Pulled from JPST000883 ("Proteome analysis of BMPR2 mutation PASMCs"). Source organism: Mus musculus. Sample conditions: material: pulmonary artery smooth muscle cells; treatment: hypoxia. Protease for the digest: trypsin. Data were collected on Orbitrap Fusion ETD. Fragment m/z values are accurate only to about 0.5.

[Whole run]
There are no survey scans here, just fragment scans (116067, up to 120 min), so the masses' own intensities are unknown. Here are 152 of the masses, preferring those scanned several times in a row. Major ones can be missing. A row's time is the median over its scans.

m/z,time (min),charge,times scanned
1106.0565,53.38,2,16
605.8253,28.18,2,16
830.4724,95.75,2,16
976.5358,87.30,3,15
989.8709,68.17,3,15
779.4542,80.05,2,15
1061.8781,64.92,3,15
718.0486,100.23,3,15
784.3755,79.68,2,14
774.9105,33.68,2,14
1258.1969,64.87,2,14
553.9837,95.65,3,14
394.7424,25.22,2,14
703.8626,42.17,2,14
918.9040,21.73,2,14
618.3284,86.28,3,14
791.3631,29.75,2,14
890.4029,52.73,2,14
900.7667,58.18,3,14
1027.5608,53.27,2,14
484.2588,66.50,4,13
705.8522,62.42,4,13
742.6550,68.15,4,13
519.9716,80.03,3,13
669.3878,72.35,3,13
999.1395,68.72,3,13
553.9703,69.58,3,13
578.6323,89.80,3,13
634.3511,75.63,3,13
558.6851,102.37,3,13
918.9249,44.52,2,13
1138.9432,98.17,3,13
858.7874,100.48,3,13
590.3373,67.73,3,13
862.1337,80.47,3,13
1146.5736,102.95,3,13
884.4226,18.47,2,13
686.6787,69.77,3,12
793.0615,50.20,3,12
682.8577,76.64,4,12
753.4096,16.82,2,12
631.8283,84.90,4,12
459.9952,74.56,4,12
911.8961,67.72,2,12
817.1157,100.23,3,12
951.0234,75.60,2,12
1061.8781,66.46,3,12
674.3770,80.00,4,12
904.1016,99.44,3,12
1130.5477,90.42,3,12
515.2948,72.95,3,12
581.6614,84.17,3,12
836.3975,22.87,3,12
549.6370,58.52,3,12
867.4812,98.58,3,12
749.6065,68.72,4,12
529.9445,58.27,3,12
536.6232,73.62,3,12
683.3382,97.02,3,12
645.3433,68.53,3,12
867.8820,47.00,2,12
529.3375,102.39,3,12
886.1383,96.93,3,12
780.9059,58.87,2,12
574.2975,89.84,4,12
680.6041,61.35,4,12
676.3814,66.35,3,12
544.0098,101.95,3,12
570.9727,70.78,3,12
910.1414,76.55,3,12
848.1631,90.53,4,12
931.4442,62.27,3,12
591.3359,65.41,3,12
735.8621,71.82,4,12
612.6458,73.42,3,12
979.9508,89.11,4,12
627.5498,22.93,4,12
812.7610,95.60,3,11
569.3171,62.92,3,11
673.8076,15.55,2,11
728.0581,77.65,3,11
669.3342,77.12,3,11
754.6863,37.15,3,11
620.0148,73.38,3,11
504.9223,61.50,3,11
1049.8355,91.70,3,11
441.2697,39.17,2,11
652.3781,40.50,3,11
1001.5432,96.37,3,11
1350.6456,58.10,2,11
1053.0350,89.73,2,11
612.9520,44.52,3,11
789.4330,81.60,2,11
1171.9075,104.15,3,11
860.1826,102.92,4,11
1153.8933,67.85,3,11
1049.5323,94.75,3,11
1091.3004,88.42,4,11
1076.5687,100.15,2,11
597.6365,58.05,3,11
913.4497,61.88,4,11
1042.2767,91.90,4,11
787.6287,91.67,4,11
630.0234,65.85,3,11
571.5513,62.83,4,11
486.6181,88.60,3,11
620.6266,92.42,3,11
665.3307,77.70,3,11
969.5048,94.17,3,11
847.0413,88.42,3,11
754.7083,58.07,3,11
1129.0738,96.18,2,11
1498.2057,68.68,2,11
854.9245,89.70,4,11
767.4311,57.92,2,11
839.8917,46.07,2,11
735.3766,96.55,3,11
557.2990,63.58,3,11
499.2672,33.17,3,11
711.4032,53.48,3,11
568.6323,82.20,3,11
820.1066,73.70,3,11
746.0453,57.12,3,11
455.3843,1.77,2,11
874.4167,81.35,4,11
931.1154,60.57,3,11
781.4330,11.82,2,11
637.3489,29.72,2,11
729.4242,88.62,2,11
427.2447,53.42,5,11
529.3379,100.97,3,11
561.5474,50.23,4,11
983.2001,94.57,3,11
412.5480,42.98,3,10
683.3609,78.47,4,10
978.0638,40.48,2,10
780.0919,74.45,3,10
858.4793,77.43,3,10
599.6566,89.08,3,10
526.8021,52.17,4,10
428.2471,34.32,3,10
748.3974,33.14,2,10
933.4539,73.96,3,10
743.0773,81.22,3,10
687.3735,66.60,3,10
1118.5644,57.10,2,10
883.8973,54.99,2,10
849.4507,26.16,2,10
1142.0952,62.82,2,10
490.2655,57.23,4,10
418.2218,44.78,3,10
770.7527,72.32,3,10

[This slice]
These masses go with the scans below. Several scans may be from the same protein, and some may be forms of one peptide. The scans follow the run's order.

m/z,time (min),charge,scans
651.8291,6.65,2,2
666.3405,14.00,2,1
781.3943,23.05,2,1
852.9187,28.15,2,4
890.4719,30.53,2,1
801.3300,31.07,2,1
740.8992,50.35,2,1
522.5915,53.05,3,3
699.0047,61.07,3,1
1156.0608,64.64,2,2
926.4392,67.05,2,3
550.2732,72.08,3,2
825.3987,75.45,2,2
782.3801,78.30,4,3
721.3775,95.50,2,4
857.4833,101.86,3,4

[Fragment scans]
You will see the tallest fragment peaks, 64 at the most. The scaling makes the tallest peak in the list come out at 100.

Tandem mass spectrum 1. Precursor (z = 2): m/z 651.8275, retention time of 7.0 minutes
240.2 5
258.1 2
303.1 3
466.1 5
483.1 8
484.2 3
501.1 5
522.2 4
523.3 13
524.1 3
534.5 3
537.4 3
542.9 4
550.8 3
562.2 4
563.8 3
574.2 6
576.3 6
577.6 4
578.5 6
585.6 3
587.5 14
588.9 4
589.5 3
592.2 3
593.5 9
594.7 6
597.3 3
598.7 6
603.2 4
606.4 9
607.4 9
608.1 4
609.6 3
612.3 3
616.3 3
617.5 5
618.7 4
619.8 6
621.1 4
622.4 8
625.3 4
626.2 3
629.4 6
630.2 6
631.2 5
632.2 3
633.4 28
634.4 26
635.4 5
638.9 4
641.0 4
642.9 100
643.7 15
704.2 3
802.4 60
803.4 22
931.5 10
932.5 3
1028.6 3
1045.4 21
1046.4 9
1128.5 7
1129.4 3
Potential peptides:
  EKNEPEMAAKR | very high
From: Alpha-2-macroglobulin receptor-associated protein (Lrpap1, P55302)
Fragment annotation: 240.2 b2-H2O, 258.1 b2, 303.1 y2, 483.1 b4-H2O, 523.3 y9++, 576.3 y5, 587.5 y10++, 642.9 precursor-H2O++, 802.4 y7, 803.4 y7 iso1, 931.5 y8, 932.5 y8 iso1, 1028.6 y9-NH3, 1045.4 y9, 1046.4 y9 iso1, 1128.5 b10, 1129.4 b10 iso1

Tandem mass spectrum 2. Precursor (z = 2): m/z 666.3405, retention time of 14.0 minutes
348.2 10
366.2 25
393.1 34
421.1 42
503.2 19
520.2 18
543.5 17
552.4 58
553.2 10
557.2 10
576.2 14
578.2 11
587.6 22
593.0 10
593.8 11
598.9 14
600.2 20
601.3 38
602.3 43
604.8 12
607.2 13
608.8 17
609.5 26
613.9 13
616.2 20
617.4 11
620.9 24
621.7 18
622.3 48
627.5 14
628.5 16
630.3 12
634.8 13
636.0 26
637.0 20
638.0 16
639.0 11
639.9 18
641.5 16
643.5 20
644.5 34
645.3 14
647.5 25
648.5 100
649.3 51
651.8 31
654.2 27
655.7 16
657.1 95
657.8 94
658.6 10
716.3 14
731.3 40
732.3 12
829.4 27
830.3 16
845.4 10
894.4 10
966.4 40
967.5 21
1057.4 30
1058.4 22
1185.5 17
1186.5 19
Potential peptides:
  DIHHIDYYKK | very high
From: Fibroblast growth factor receptor 1 (Fgfr1, P16092)
Fragment annotation: 348.2 b3-H2O, 366.2 b3, 503.2 b4, 552.4 y8++, 601.3 y4, 608.8 y9++, 616.2 b5, 657.1 precursor-H2O++, 716.3 y5, 731.3 b6, 732.3 b6 iso1, 829.4 y6, 830.3 y6 iso1, 894.4 b7, 966.4 y7, 967.5 y7 iso1, 1057.4 b8, 1058.4 b8 iso1, 1185.5 b9

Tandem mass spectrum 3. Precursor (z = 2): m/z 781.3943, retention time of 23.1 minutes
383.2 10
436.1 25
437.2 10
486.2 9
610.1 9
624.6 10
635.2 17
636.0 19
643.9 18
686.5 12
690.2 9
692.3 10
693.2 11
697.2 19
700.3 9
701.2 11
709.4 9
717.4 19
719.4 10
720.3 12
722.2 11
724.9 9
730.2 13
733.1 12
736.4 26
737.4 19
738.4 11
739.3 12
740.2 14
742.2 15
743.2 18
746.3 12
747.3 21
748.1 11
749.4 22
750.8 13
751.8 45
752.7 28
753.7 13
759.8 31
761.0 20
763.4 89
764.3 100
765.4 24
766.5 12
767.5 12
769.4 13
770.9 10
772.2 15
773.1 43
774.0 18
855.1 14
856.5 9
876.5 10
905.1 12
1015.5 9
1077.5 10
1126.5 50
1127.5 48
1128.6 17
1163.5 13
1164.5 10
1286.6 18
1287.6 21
Potential peptides:
  FKC(+57.02)PSSGTPNPTLR | high
From: Fibroblast growth factor receptor 1 (Fgfr1, P16092)
Fragment annotation: 436.1 b3, 486.2 y4, 643.9 y12++, 690.2 b6-NH3, 697.2 y6, 746.3 b7-H2O, 764.3 b7, 765.4 b7 iso1, 772.2 precursor-H2O++, 773.1 precursor-NH3++, 1126.5 y11, 1286.6 y12

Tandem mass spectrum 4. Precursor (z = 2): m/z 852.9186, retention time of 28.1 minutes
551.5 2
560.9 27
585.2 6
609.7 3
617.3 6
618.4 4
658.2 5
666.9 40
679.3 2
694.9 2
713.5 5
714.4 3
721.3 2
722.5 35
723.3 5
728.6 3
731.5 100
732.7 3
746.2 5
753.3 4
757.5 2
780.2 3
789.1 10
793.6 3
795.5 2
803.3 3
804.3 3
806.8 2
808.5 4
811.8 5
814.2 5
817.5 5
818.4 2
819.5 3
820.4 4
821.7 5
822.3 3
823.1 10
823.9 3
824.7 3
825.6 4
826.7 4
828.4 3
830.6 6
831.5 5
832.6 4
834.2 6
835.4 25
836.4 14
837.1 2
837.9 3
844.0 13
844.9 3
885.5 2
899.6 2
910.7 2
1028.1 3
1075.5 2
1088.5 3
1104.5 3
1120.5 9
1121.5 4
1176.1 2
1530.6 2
Potential peptides:
  KDEPDAFRELGTGNR | very high
From: Prolyl 4-hydroxylase subunit alpha-1 (P4ha1, Q60715)
Fragment annotation: 560.9 y10++, 585.2 b5, 617.3 y6, 666.9 y12++, 722.5 y13-H2O++, 731.5 y13++, 746.2 y7, 789.1 y14++, 803.3 b7, 844.0 precursor-H2O++, 1088.5 b9, 1120.5 y10, 1121.5 y10 iso1, 1530.6 b14

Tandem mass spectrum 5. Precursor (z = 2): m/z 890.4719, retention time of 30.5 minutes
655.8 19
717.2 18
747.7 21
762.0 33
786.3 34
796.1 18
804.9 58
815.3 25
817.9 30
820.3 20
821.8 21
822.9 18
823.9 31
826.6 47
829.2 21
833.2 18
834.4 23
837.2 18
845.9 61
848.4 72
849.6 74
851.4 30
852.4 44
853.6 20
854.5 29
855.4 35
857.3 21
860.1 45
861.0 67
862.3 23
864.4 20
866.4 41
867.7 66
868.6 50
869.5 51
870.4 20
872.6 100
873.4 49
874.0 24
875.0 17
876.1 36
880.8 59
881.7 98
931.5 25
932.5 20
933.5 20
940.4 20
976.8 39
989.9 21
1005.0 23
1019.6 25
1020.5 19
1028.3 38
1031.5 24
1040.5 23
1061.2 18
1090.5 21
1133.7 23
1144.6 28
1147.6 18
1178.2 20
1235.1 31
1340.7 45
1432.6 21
Potential peptides:
  HAAC(+57.02)PVLVGNKWVSNK | very high
From: Prolyl 4-hydroxylase subunit alpha-1 (P4ha1, Q60715)
Fragment annotation: 848.4 b8, 881.7 precursor-H2O++, 1019.6 b10, 1020.5 b10 iso1, 1031.5 y9, 1144.6 y10, 1147.6 b11, 1340.7 y12, 1432.6 b13

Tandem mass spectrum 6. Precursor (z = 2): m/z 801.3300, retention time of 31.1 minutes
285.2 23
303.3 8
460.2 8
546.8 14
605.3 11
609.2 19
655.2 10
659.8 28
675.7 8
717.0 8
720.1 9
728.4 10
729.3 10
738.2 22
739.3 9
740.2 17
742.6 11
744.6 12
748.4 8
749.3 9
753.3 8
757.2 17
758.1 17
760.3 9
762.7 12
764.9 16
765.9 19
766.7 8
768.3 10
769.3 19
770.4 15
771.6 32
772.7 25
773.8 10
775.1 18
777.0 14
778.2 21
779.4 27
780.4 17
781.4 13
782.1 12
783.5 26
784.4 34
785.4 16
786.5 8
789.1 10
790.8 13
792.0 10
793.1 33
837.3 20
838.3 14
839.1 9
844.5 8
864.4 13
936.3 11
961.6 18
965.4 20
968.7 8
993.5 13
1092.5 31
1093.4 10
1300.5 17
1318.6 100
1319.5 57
Potential peptides:
  NYQEMVVEGC(+57.02)GC(+57.02)R | high
From: Bone morphogenetic protein 4 (Bmp4, P21275)
Fragment annotation: 609.2 y5, 738.2 y6, 739.3 y6 iso1, 744.6 y12++, 837.3 y7, 838.3 y7 iso1, 864.4 b7, 936.3 y8, 993.5 b8

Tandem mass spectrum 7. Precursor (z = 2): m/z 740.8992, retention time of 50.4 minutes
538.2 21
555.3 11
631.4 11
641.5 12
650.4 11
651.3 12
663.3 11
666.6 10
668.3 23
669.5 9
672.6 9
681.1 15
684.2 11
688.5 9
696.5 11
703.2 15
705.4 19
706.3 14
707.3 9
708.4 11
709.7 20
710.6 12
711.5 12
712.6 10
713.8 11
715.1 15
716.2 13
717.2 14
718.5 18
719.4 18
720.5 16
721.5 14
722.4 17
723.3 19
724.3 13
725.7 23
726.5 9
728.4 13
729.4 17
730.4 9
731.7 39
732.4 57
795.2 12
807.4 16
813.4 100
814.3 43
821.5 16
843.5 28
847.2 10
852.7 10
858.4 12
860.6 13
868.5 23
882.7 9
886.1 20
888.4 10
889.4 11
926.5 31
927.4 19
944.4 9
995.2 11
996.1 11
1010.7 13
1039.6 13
Potential peptides:
  QAELLLPGAEFHR | high
From: Tripeptidyl-peptidase 1 (Tpp1, O89023)
Fragment annotation: 538.2 b5-NH3, 555.3 b5, 650.4 b6-H2O, 651.3 b6-NH3, 668.3 b6, 669.5 b6 iso1, 731.7 precursor-H2O++, 813.4 y7, 814.3 y7 iso1, 926.5 y8, 927.4 y8 iso1, 1039.6 y9

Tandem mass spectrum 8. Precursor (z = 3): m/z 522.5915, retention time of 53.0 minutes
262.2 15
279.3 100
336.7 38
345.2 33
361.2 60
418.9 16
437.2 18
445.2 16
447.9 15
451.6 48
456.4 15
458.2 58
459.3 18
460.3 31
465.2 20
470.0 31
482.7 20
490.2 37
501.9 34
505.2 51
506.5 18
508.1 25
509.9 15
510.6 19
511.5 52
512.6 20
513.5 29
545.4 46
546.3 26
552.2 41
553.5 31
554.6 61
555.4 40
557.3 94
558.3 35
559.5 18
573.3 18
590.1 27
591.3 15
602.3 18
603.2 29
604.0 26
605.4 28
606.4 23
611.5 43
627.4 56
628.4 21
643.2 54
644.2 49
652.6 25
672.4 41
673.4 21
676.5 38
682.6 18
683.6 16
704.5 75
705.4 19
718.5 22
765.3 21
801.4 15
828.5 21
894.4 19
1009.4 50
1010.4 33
Potential peptides:
  SAWLSGYEDPVVSR | very high
From: Prolyl 4-hydroxylase subunit alpha-1 (P4ha1, Q60715)
Fragment annotation: 262.2 y2, 279.3 y5++, 336.7 y6++, 345.2 b3, 361.2 y3, 447.9 b8++, 458.2 b4, 459.3 b4 iso1, 460.3 y4, 482.7 y8++, 505.2 b9++, 511.5 y9++, 545.4 b5, 554.6 y10++, 557.3 y5, 558.3 y5 iso1, 602.3 b6, 603.2 b11++, 611.5 y11++, 672.4 y6, 673.4 y6 iso1, 704.5 y12++, 765.3 b7, 801.4 y7, 894.4 b8, 1009.4 b9, 1010.4 b9 iso1

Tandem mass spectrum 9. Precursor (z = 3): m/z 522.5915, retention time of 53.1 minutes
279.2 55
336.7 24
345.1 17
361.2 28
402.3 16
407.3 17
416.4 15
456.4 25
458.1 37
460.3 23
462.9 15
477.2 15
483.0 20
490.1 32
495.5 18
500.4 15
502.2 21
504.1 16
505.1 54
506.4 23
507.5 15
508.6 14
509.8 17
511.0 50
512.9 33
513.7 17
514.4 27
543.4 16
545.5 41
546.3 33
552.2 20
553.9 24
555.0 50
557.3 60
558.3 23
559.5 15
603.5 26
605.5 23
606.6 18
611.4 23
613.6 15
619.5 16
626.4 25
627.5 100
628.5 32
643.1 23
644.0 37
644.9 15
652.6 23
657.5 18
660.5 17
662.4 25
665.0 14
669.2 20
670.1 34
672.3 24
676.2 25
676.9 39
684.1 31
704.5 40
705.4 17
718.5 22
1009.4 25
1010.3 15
The same precursor as scan 8 and at about the same time. Recurring here: that scan's y5++, y6, y6++, y8++, y9++, y10++, y11++ and y12++.
Potential peptides:
  SAWLSGYEDPVVSR | very high
From: Prolyl 4-hydroxylase subunit alpha-1 (P4ha1, Q60715)
Fragment annotation: 279.2 y5++, 336.7 y6++, 345.1 b3, 361.2 y3, 458.1 b4, 460.3 y4, 483.0 y8++, 505.1 b9++, 511.0 y9++, 553.9 b10++, 555.0 y10++, 557.3 y5, 558.3 y5 iso1, 603.5 b11++, 611.4 y11++, 644.0 b12-H2O++, 672.3 y6, 704.5 y12++, 1009.4 b9, 1010.3 b9 iso1

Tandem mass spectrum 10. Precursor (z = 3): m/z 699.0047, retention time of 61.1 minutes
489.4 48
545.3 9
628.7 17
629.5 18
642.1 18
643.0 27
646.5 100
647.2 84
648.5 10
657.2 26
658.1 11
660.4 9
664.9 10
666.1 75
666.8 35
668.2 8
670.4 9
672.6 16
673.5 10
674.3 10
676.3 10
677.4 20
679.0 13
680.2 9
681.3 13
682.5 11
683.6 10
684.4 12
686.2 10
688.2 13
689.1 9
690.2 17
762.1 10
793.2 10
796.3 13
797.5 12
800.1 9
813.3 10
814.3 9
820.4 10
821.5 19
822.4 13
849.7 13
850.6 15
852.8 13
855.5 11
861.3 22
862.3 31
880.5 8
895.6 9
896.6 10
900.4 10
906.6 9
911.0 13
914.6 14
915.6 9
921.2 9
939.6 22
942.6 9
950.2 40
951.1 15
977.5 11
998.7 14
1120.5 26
Potential peptides:
  VPAELEQIMDSDTFEKSR | high
From: CAAX prenyl protease 1 homolog (Zmpste24, Q80W54)
Fragment annotation: 664.9 y11++ or b12++, 666.1 y5 or y17+++, 880.5 b8, 914.6 y15++, 950.2 y16++, 998.7 y17++

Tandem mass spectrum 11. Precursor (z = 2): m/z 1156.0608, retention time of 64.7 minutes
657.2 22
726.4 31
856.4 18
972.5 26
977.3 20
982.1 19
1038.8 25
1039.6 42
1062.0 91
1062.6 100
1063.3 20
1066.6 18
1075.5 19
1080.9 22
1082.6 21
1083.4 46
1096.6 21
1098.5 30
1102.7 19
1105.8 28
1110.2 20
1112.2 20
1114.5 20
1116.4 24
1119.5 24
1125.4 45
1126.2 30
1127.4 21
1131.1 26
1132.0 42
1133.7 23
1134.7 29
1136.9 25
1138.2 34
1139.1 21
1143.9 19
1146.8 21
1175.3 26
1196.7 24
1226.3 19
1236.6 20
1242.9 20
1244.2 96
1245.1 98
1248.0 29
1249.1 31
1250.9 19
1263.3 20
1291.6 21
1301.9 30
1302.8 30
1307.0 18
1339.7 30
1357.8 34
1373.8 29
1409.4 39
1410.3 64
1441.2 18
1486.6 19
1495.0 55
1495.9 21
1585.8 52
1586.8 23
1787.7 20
Potential peptides:
  TTTRVPAELEQIMDSDTFEK | high
From: CAAX prenyl protease 1 homolog (Zmpste24, Q80W54)
Fragment annotation: 726.4 y6, 856.4 b8, 972.5 y8, 1098.5 b10, 1105.8 y19++, 1339.7 b12, 1585.8 b14, 1586.8 b14 iso1, 1787.7 b16

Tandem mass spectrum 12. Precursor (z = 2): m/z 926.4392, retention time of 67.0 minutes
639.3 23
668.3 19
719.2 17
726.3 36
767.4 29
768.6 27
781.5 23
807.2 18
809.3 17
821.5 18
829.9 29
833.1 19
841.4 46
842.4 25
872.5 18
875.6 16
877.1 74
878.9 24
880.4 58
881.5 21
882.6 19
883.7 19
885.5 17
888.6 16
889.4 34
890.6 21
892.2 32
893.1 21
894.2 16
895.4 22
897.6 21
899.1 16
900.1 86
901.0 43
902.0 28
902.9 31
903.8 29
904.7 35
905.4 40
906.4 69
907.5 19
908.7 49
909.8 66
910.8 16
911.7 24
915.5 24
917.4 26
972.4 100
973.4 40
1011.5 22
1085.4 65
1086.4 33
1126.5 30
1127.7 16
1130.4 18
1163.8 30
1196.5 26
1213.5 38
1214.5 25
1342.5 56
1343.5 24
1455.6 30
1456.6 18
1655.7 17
Against scan 11, this peptide measures about 459.24 Da lighter. The peaks in common include scan 11's y6 and y8. Moved by the same mass: scan 11's b12 to 880.4 (b8 here), b14 to 1126.5 (b10 here).
Potential peptides:
  VPAELEQIMDSDTFEK | very high
From: CAAX prenyl protease 1 homolog (Zmpste24, Q80W54)
Fragment annotation: 639.3 y5 or b6, 726.3 y6, 767.4 b7, 841.4 y7, 842.4 y7 iso1, 877.1 y15++, 880.4 b8, 881.5 b8 iso1, 917.4 precursor-H2O++, 972.4 y8, 973.4 y8 iso1, 1011.5 b9, 1085.4 y9, 1086.4 y9 iso1, 1126.5 b10, 1127.7 b10 iso1, 1196.5 b11-NH3 or y10-NH3, 1213.5 y10, 1214.5 y10 iso1, 1342.5 y11, 1343.5 y11 iso1, 1455.6 y12, 1456.6 y12 iso1, 1655.7 y14

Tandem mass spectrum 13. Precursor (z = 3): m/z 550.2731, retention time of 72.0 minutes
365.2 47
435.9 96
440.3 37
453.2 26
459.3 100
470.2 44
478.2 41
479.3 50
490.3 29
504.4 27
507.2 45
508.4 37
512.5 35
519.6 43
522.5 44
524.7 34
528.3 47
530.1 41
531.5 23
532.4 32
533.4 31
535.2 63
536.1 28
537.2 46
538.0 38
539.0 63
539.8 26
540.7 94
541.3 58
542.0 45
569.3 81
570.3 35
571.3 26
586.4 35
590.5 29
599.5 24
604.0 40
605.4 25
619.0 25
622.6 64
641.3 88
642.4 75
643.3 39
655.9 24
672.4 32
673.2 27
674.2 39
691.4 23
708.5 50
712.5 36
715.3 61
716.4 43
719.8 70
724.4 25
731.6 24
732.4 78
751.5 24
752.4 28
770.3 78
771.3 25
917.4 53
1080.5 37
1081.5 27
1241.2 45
Potential peptides:
  ANGNLVYFEYIMSK | very high
From: Prolyl 4-hydroxylase subunit alpha-1 (P4ha1, Q60715)
Fragment annotation: 365.2 y3, 440.3 b8++, 453.2 b5-NH3, 459.3 y7++, 470.2 b5, 478.2 y4, 540.7 y8++, 569.3 b6, 570.3 b6 iso1, 586.4 b10++, 590.5 y9++, 641.3 y5, 708.5 b12++, 732.4 y12++, 770.3 y6, 771.3 y6 iso1, 917.4 y7, 1080.5 y8, 1081.5 y8 iso1

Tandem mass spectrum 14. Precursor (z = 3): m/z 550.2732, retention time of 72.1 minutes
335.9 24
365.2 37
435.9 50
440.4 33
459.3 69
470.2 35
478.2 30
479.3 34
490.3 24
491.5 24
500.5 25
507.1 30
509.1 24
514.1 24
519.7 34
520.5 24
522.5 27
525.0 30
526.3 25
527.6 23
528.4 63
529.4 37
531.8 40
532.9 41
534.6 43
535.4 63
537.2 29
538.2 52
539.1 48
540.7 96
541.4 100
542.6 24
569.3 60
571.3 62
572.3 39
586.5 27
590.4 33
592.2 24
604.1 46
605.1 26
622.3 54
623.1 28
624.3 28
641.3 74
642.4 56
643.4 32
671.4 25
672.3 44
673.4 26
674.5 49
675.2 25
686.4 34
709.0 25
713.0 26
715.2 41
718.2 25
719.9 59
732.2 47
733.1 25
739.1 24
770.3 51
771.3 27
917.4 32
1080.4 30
The same precursor as scan 13 and at about the same time. Shared peaks include that scan's y4, y5, y6, y7, y7++, y8, y8++ and y9++.
Potential peptides:
  ANGNLVYFEYIMSK | very high
From: Prolyl 4-hydroxylase subunit alpha-1 (P4ha1, Q60715)
Fragment annotation: 365.2 y3, 440.4 b8++, 459.3 y7++, 470.2 b5, 478.2 y4, 540.7 y8++, 569.3 b6, 586.5 b10++, 590.4 y9++, 641.3 y5, 732.2 y12++ or b7, 770.3 y6, 771.3 y6 iso1, 917.4 y7, 1080.4 y8

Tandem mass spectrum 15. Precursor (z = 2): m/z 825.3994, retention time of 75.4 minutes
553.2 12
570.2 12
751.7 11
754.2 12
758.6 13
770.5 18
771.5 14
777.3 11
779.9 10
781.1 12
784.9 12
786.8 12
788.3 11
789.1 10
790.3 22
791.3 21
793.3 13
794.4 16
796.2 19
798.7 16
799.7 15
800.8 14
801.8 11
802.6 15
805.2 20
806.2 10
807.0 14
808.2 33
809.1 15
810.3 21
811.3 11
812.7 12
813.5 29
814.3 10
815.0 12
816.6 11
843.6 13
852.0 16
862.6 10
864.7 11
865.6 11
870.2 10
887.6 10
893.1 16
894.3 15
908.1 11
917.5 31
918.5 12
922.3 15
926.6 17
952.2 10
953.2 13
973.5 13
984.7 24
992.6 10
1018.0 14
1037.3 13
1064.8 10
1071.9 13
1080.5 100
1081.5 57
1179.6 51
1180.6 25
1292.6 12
Against scan 14, this peptide measures about 0.99 Da heavier. Shared peaks include that scan's y6, y7 and y8.
Potential peptides:
  AN(+0.98)GNLVYFEYIMSK | moderate
  ANGN(+0.98)LVYFEYIMSK | very low
Localization is not certain.
From: Prolyl 4-hydroxylase subunit alpha-1 (P4ha1, Q60715)
Fragment annotation, assuming the first: 553.2 b6-NH3, 570.2 b6, 770.5 y6, 816.6 precursor-H2O++, 917.5 y7, 918.5 y7 iso1, 1080.5 y8, 1081.5 y8 iso1, 1179.6 y9, 1180.6 y9 iso1, 1292.6 y10

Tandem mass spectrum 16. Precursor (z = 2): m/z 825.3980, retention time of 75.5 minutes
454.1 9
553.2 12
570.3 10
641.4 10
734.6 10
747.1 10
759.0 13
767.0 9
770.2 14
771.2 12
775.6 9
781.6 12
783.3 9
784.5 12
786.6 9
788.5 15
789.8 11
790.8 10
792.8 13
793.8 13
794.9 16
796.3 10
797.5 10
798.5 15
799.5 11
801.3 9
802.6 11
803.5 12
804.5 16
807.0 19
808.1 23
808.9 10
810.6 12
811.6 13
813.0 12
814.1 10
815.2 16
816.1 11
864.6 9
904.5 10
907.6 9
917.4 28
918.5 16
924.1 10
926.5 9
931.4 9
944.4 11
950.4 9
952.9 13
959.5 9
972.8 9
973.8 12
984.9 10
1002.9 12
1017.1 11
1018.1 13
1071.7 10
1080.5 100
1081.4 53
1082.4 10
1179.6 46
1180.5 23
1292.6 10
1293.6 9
Against scan 14, the neutral mass is about 0.98 Da heavier. The peaks in common include scan 14's y5, y6, y7 and y8.
Potential peptides:
  AN(+0.98)GNLVYFEYIMSK | high
  ANGN(+0.98)LVYFEYIMSK | very low
Localization is not certain.
From: Prolyl 4-hydroxylase subunit alpha-1 (P4ha1, Q60715)
Fragment annotation, assuming the first: 454.1 b5-NH3, 553.2 b6-NH3, 570.3 b6, 641.4 y5, 770.2 y6, 917.4 y7, 918.5 y7 iso1, 1080.5 y8, 1081.4 y8 iso1, 1179.6 y9, 1180.5 y9 iso1, 1292.6 y10, 1293.6 y10 iso1

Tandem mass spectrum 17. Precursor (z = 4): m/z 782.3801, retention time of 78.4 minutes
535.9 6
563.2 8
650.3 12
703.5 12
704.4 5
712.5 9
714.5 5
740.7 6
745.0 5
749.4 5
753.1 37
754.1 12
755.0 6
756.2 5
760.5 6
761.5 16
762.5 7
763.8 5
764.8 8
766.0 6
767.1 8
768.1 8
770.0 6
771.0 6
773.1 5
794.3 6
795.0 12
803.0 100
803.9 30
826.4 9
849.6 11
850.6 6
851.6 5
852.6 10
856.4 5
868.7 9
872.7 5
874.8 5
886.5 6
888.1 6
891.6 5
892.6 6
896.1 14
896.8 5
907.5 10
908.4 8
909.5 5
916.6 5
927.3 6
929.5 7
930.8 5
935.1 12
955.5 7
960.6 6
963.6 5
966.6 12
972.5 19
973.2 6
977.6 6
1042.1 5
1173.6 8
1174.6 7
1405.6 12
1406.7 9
Potential peptides:
  IVLFDTLLEEYSVPNKDNQEESGMEAR | high
From: CAAX prenyl protease 1 homolog (Zmpste24, Q80W54)
Fragment annotation: 563.2 y5, 650.3 y6, 712.5 b12++, 753.1 b13-H2O++, 803.0 y14++, 852.6 y15++, 896.1 y16++, 972.5 y25+++, 977.6 y17++, 1042.1 y18++, 1173.6 b10, 1405.6 b12-H2O, 1406.7 b12-H2O iso1

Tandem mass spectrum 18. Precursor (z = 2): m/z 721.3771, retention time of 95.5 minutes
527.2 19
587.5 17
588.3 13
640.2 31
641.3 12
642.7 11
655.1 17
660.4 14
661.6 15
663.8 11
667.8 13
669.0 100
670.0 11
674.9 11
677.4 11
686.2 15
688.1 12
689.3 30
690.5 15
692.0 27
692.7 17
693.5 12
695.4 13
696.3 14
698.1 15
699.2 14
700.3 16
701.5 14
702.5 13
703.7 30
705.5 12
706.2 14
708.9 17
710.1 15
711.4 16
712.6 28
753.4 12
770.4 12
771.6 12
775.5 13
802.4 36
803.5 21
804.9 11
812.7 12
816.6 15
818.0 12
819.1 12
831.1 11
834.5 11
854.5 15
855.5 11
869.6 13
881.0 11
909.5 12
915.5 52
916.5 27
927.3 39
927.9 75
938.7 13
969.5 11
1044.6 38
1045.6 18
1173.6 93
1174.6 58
Potential peptides:
  IVLFDTLLEEYS | very high
From: CAAX prenyl protease 1 homolog (Zmpste24, Q80W54)
Fragment annotation: 527.2 y4, 588.3 b5, 640.2 y5, 641.3 y5 iso1, 689.3 b6, 712.6 precursor-H2O++, 753.4 y6, 802.4 b7, 803.5 b7 iso1, 854.5 y7, 915.5 b8, 916.5 b8 iso1, 969.5 y8, 1044.6 b9, 1045.6 b9 iso1, 1173.6 b10, 1174.6 b10 iso1

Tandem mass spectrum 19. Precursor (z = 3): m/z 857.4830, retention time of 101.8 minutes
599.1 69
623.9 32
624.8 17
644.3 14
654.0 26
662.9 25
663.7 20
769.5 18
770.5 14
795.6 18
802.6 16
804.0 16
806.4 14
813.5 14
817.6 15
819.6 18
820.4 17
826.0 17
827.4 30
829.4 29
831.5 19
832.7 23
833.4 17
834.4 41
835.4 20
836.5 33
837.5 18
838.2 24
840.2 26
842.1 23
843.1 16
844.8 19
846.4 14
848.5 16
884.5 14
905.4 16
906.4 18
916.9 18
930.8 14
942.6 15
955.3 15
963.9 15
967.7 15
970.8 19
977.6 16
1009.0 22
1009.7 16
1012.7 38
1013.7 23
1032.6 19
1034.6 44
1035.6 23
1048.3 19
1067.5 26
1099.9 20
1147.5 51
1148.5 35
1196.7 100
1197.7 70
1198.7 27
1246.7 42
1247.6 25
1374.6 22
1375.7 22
Potential peptides:
  YLTLEDVAELVQPSPLTLLTVQK | high
From: Tripeptidyl-peptidase 1 (Tpp1, O89023)
Fragment annotation: 599.1 y11++, 623.9 b11++, 662.9 y12++, 802.6 y7, 806.4 a7, 819.6 b15-H2O++, 833.4 y15++, 834.4 b7, 835.4 b7 iso1, 905.4 b8, 1012.7 y9, 1013.7 y9 iso1, 1034.6 b9, 1035.6 b9 iso1, 1147.5 b10 or y21++, 1196.7 y11, 1197.7 y11 iso1, 1246.7 b11, 1247.6 b11 iso1, 1374.6 b12, 1375.7 b12 iso1

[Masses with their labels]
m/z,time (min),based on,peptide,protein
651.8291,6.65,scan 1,EKNEPEMAAKR,Lrpap1
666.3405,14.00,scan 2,DIHHIDYYKK,Fgfr1
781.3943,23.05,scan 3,FKC(+57.02)PSSGTPNPTLR,Fgfr1
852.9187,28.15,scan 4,KDEPDAFRELGTGNR,P4ha1
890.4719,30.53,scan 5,HAAC(+57.02)PVLVGNKWVSNK,P4ha1
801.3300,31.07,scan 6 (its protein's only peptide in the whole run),NYQEMVVEGC(+57.02)GC(+57.02)R,Bmp4 (rests on one peptide)
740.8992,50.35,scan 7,QAELLLPGAEFHR,Tpp1
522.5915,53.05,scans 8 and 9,SAWLSGYEDPVVSR,P4ha1
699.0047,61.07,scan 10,VPAELEQIMDSDTFEKSR,Zmpste24
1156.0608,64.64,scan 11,TTTRVPAELEQIMDSDTFEK,Zmpste24
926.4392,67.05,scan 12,VPAELEQIMDSDTFEK,Zmpste24
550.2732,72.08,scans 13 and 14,ANGNLVYFEYIMSK,P4ha1
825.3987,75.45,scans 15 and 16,AN(+0.98)GNLVYFEYIMSK (site uncertain),P4ha1
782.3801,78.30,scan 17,IVLFDTLLEEYSVPNKDNQEESGMEAR,Zmpste24
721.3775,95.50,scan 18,IVLFDTLLEEYS,Zmpste24
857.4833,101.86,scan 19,YLTLEDVAELVQPSPLTLLTVQK,Tpp1

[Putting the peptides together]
- Scans 2 and 3: 2 peptides of Fibroblast growth factor receptor 1 (Fgfr1, P16092). These scans cover residues 176-189 and 647-656 of its 822 residues.
- Scans 4, 5, 8, 9, 13, 14, 15 and 16: 4 peptides of Prolyl 4-hydroxylase subunit alpha-1 (P4ha1, Q60715). These scans cover residues 241-254, 383-396, 435-449 and 500-515 of its 534 residues.
- Scans 7 and 19: 2 peptides of Tripeptidyl-peptidase 1 (Tpp1, O89023). These scans cover residues 79-101 and 128-140 of its 562 residues.
- Scans 10, 11, 12, 17 and 18: 5 peptides of CAAX prenyl protease 1 homolog (Zmpste24, Q80W54). These scans cover residues 47-68 and 277-303 of its 475 residues.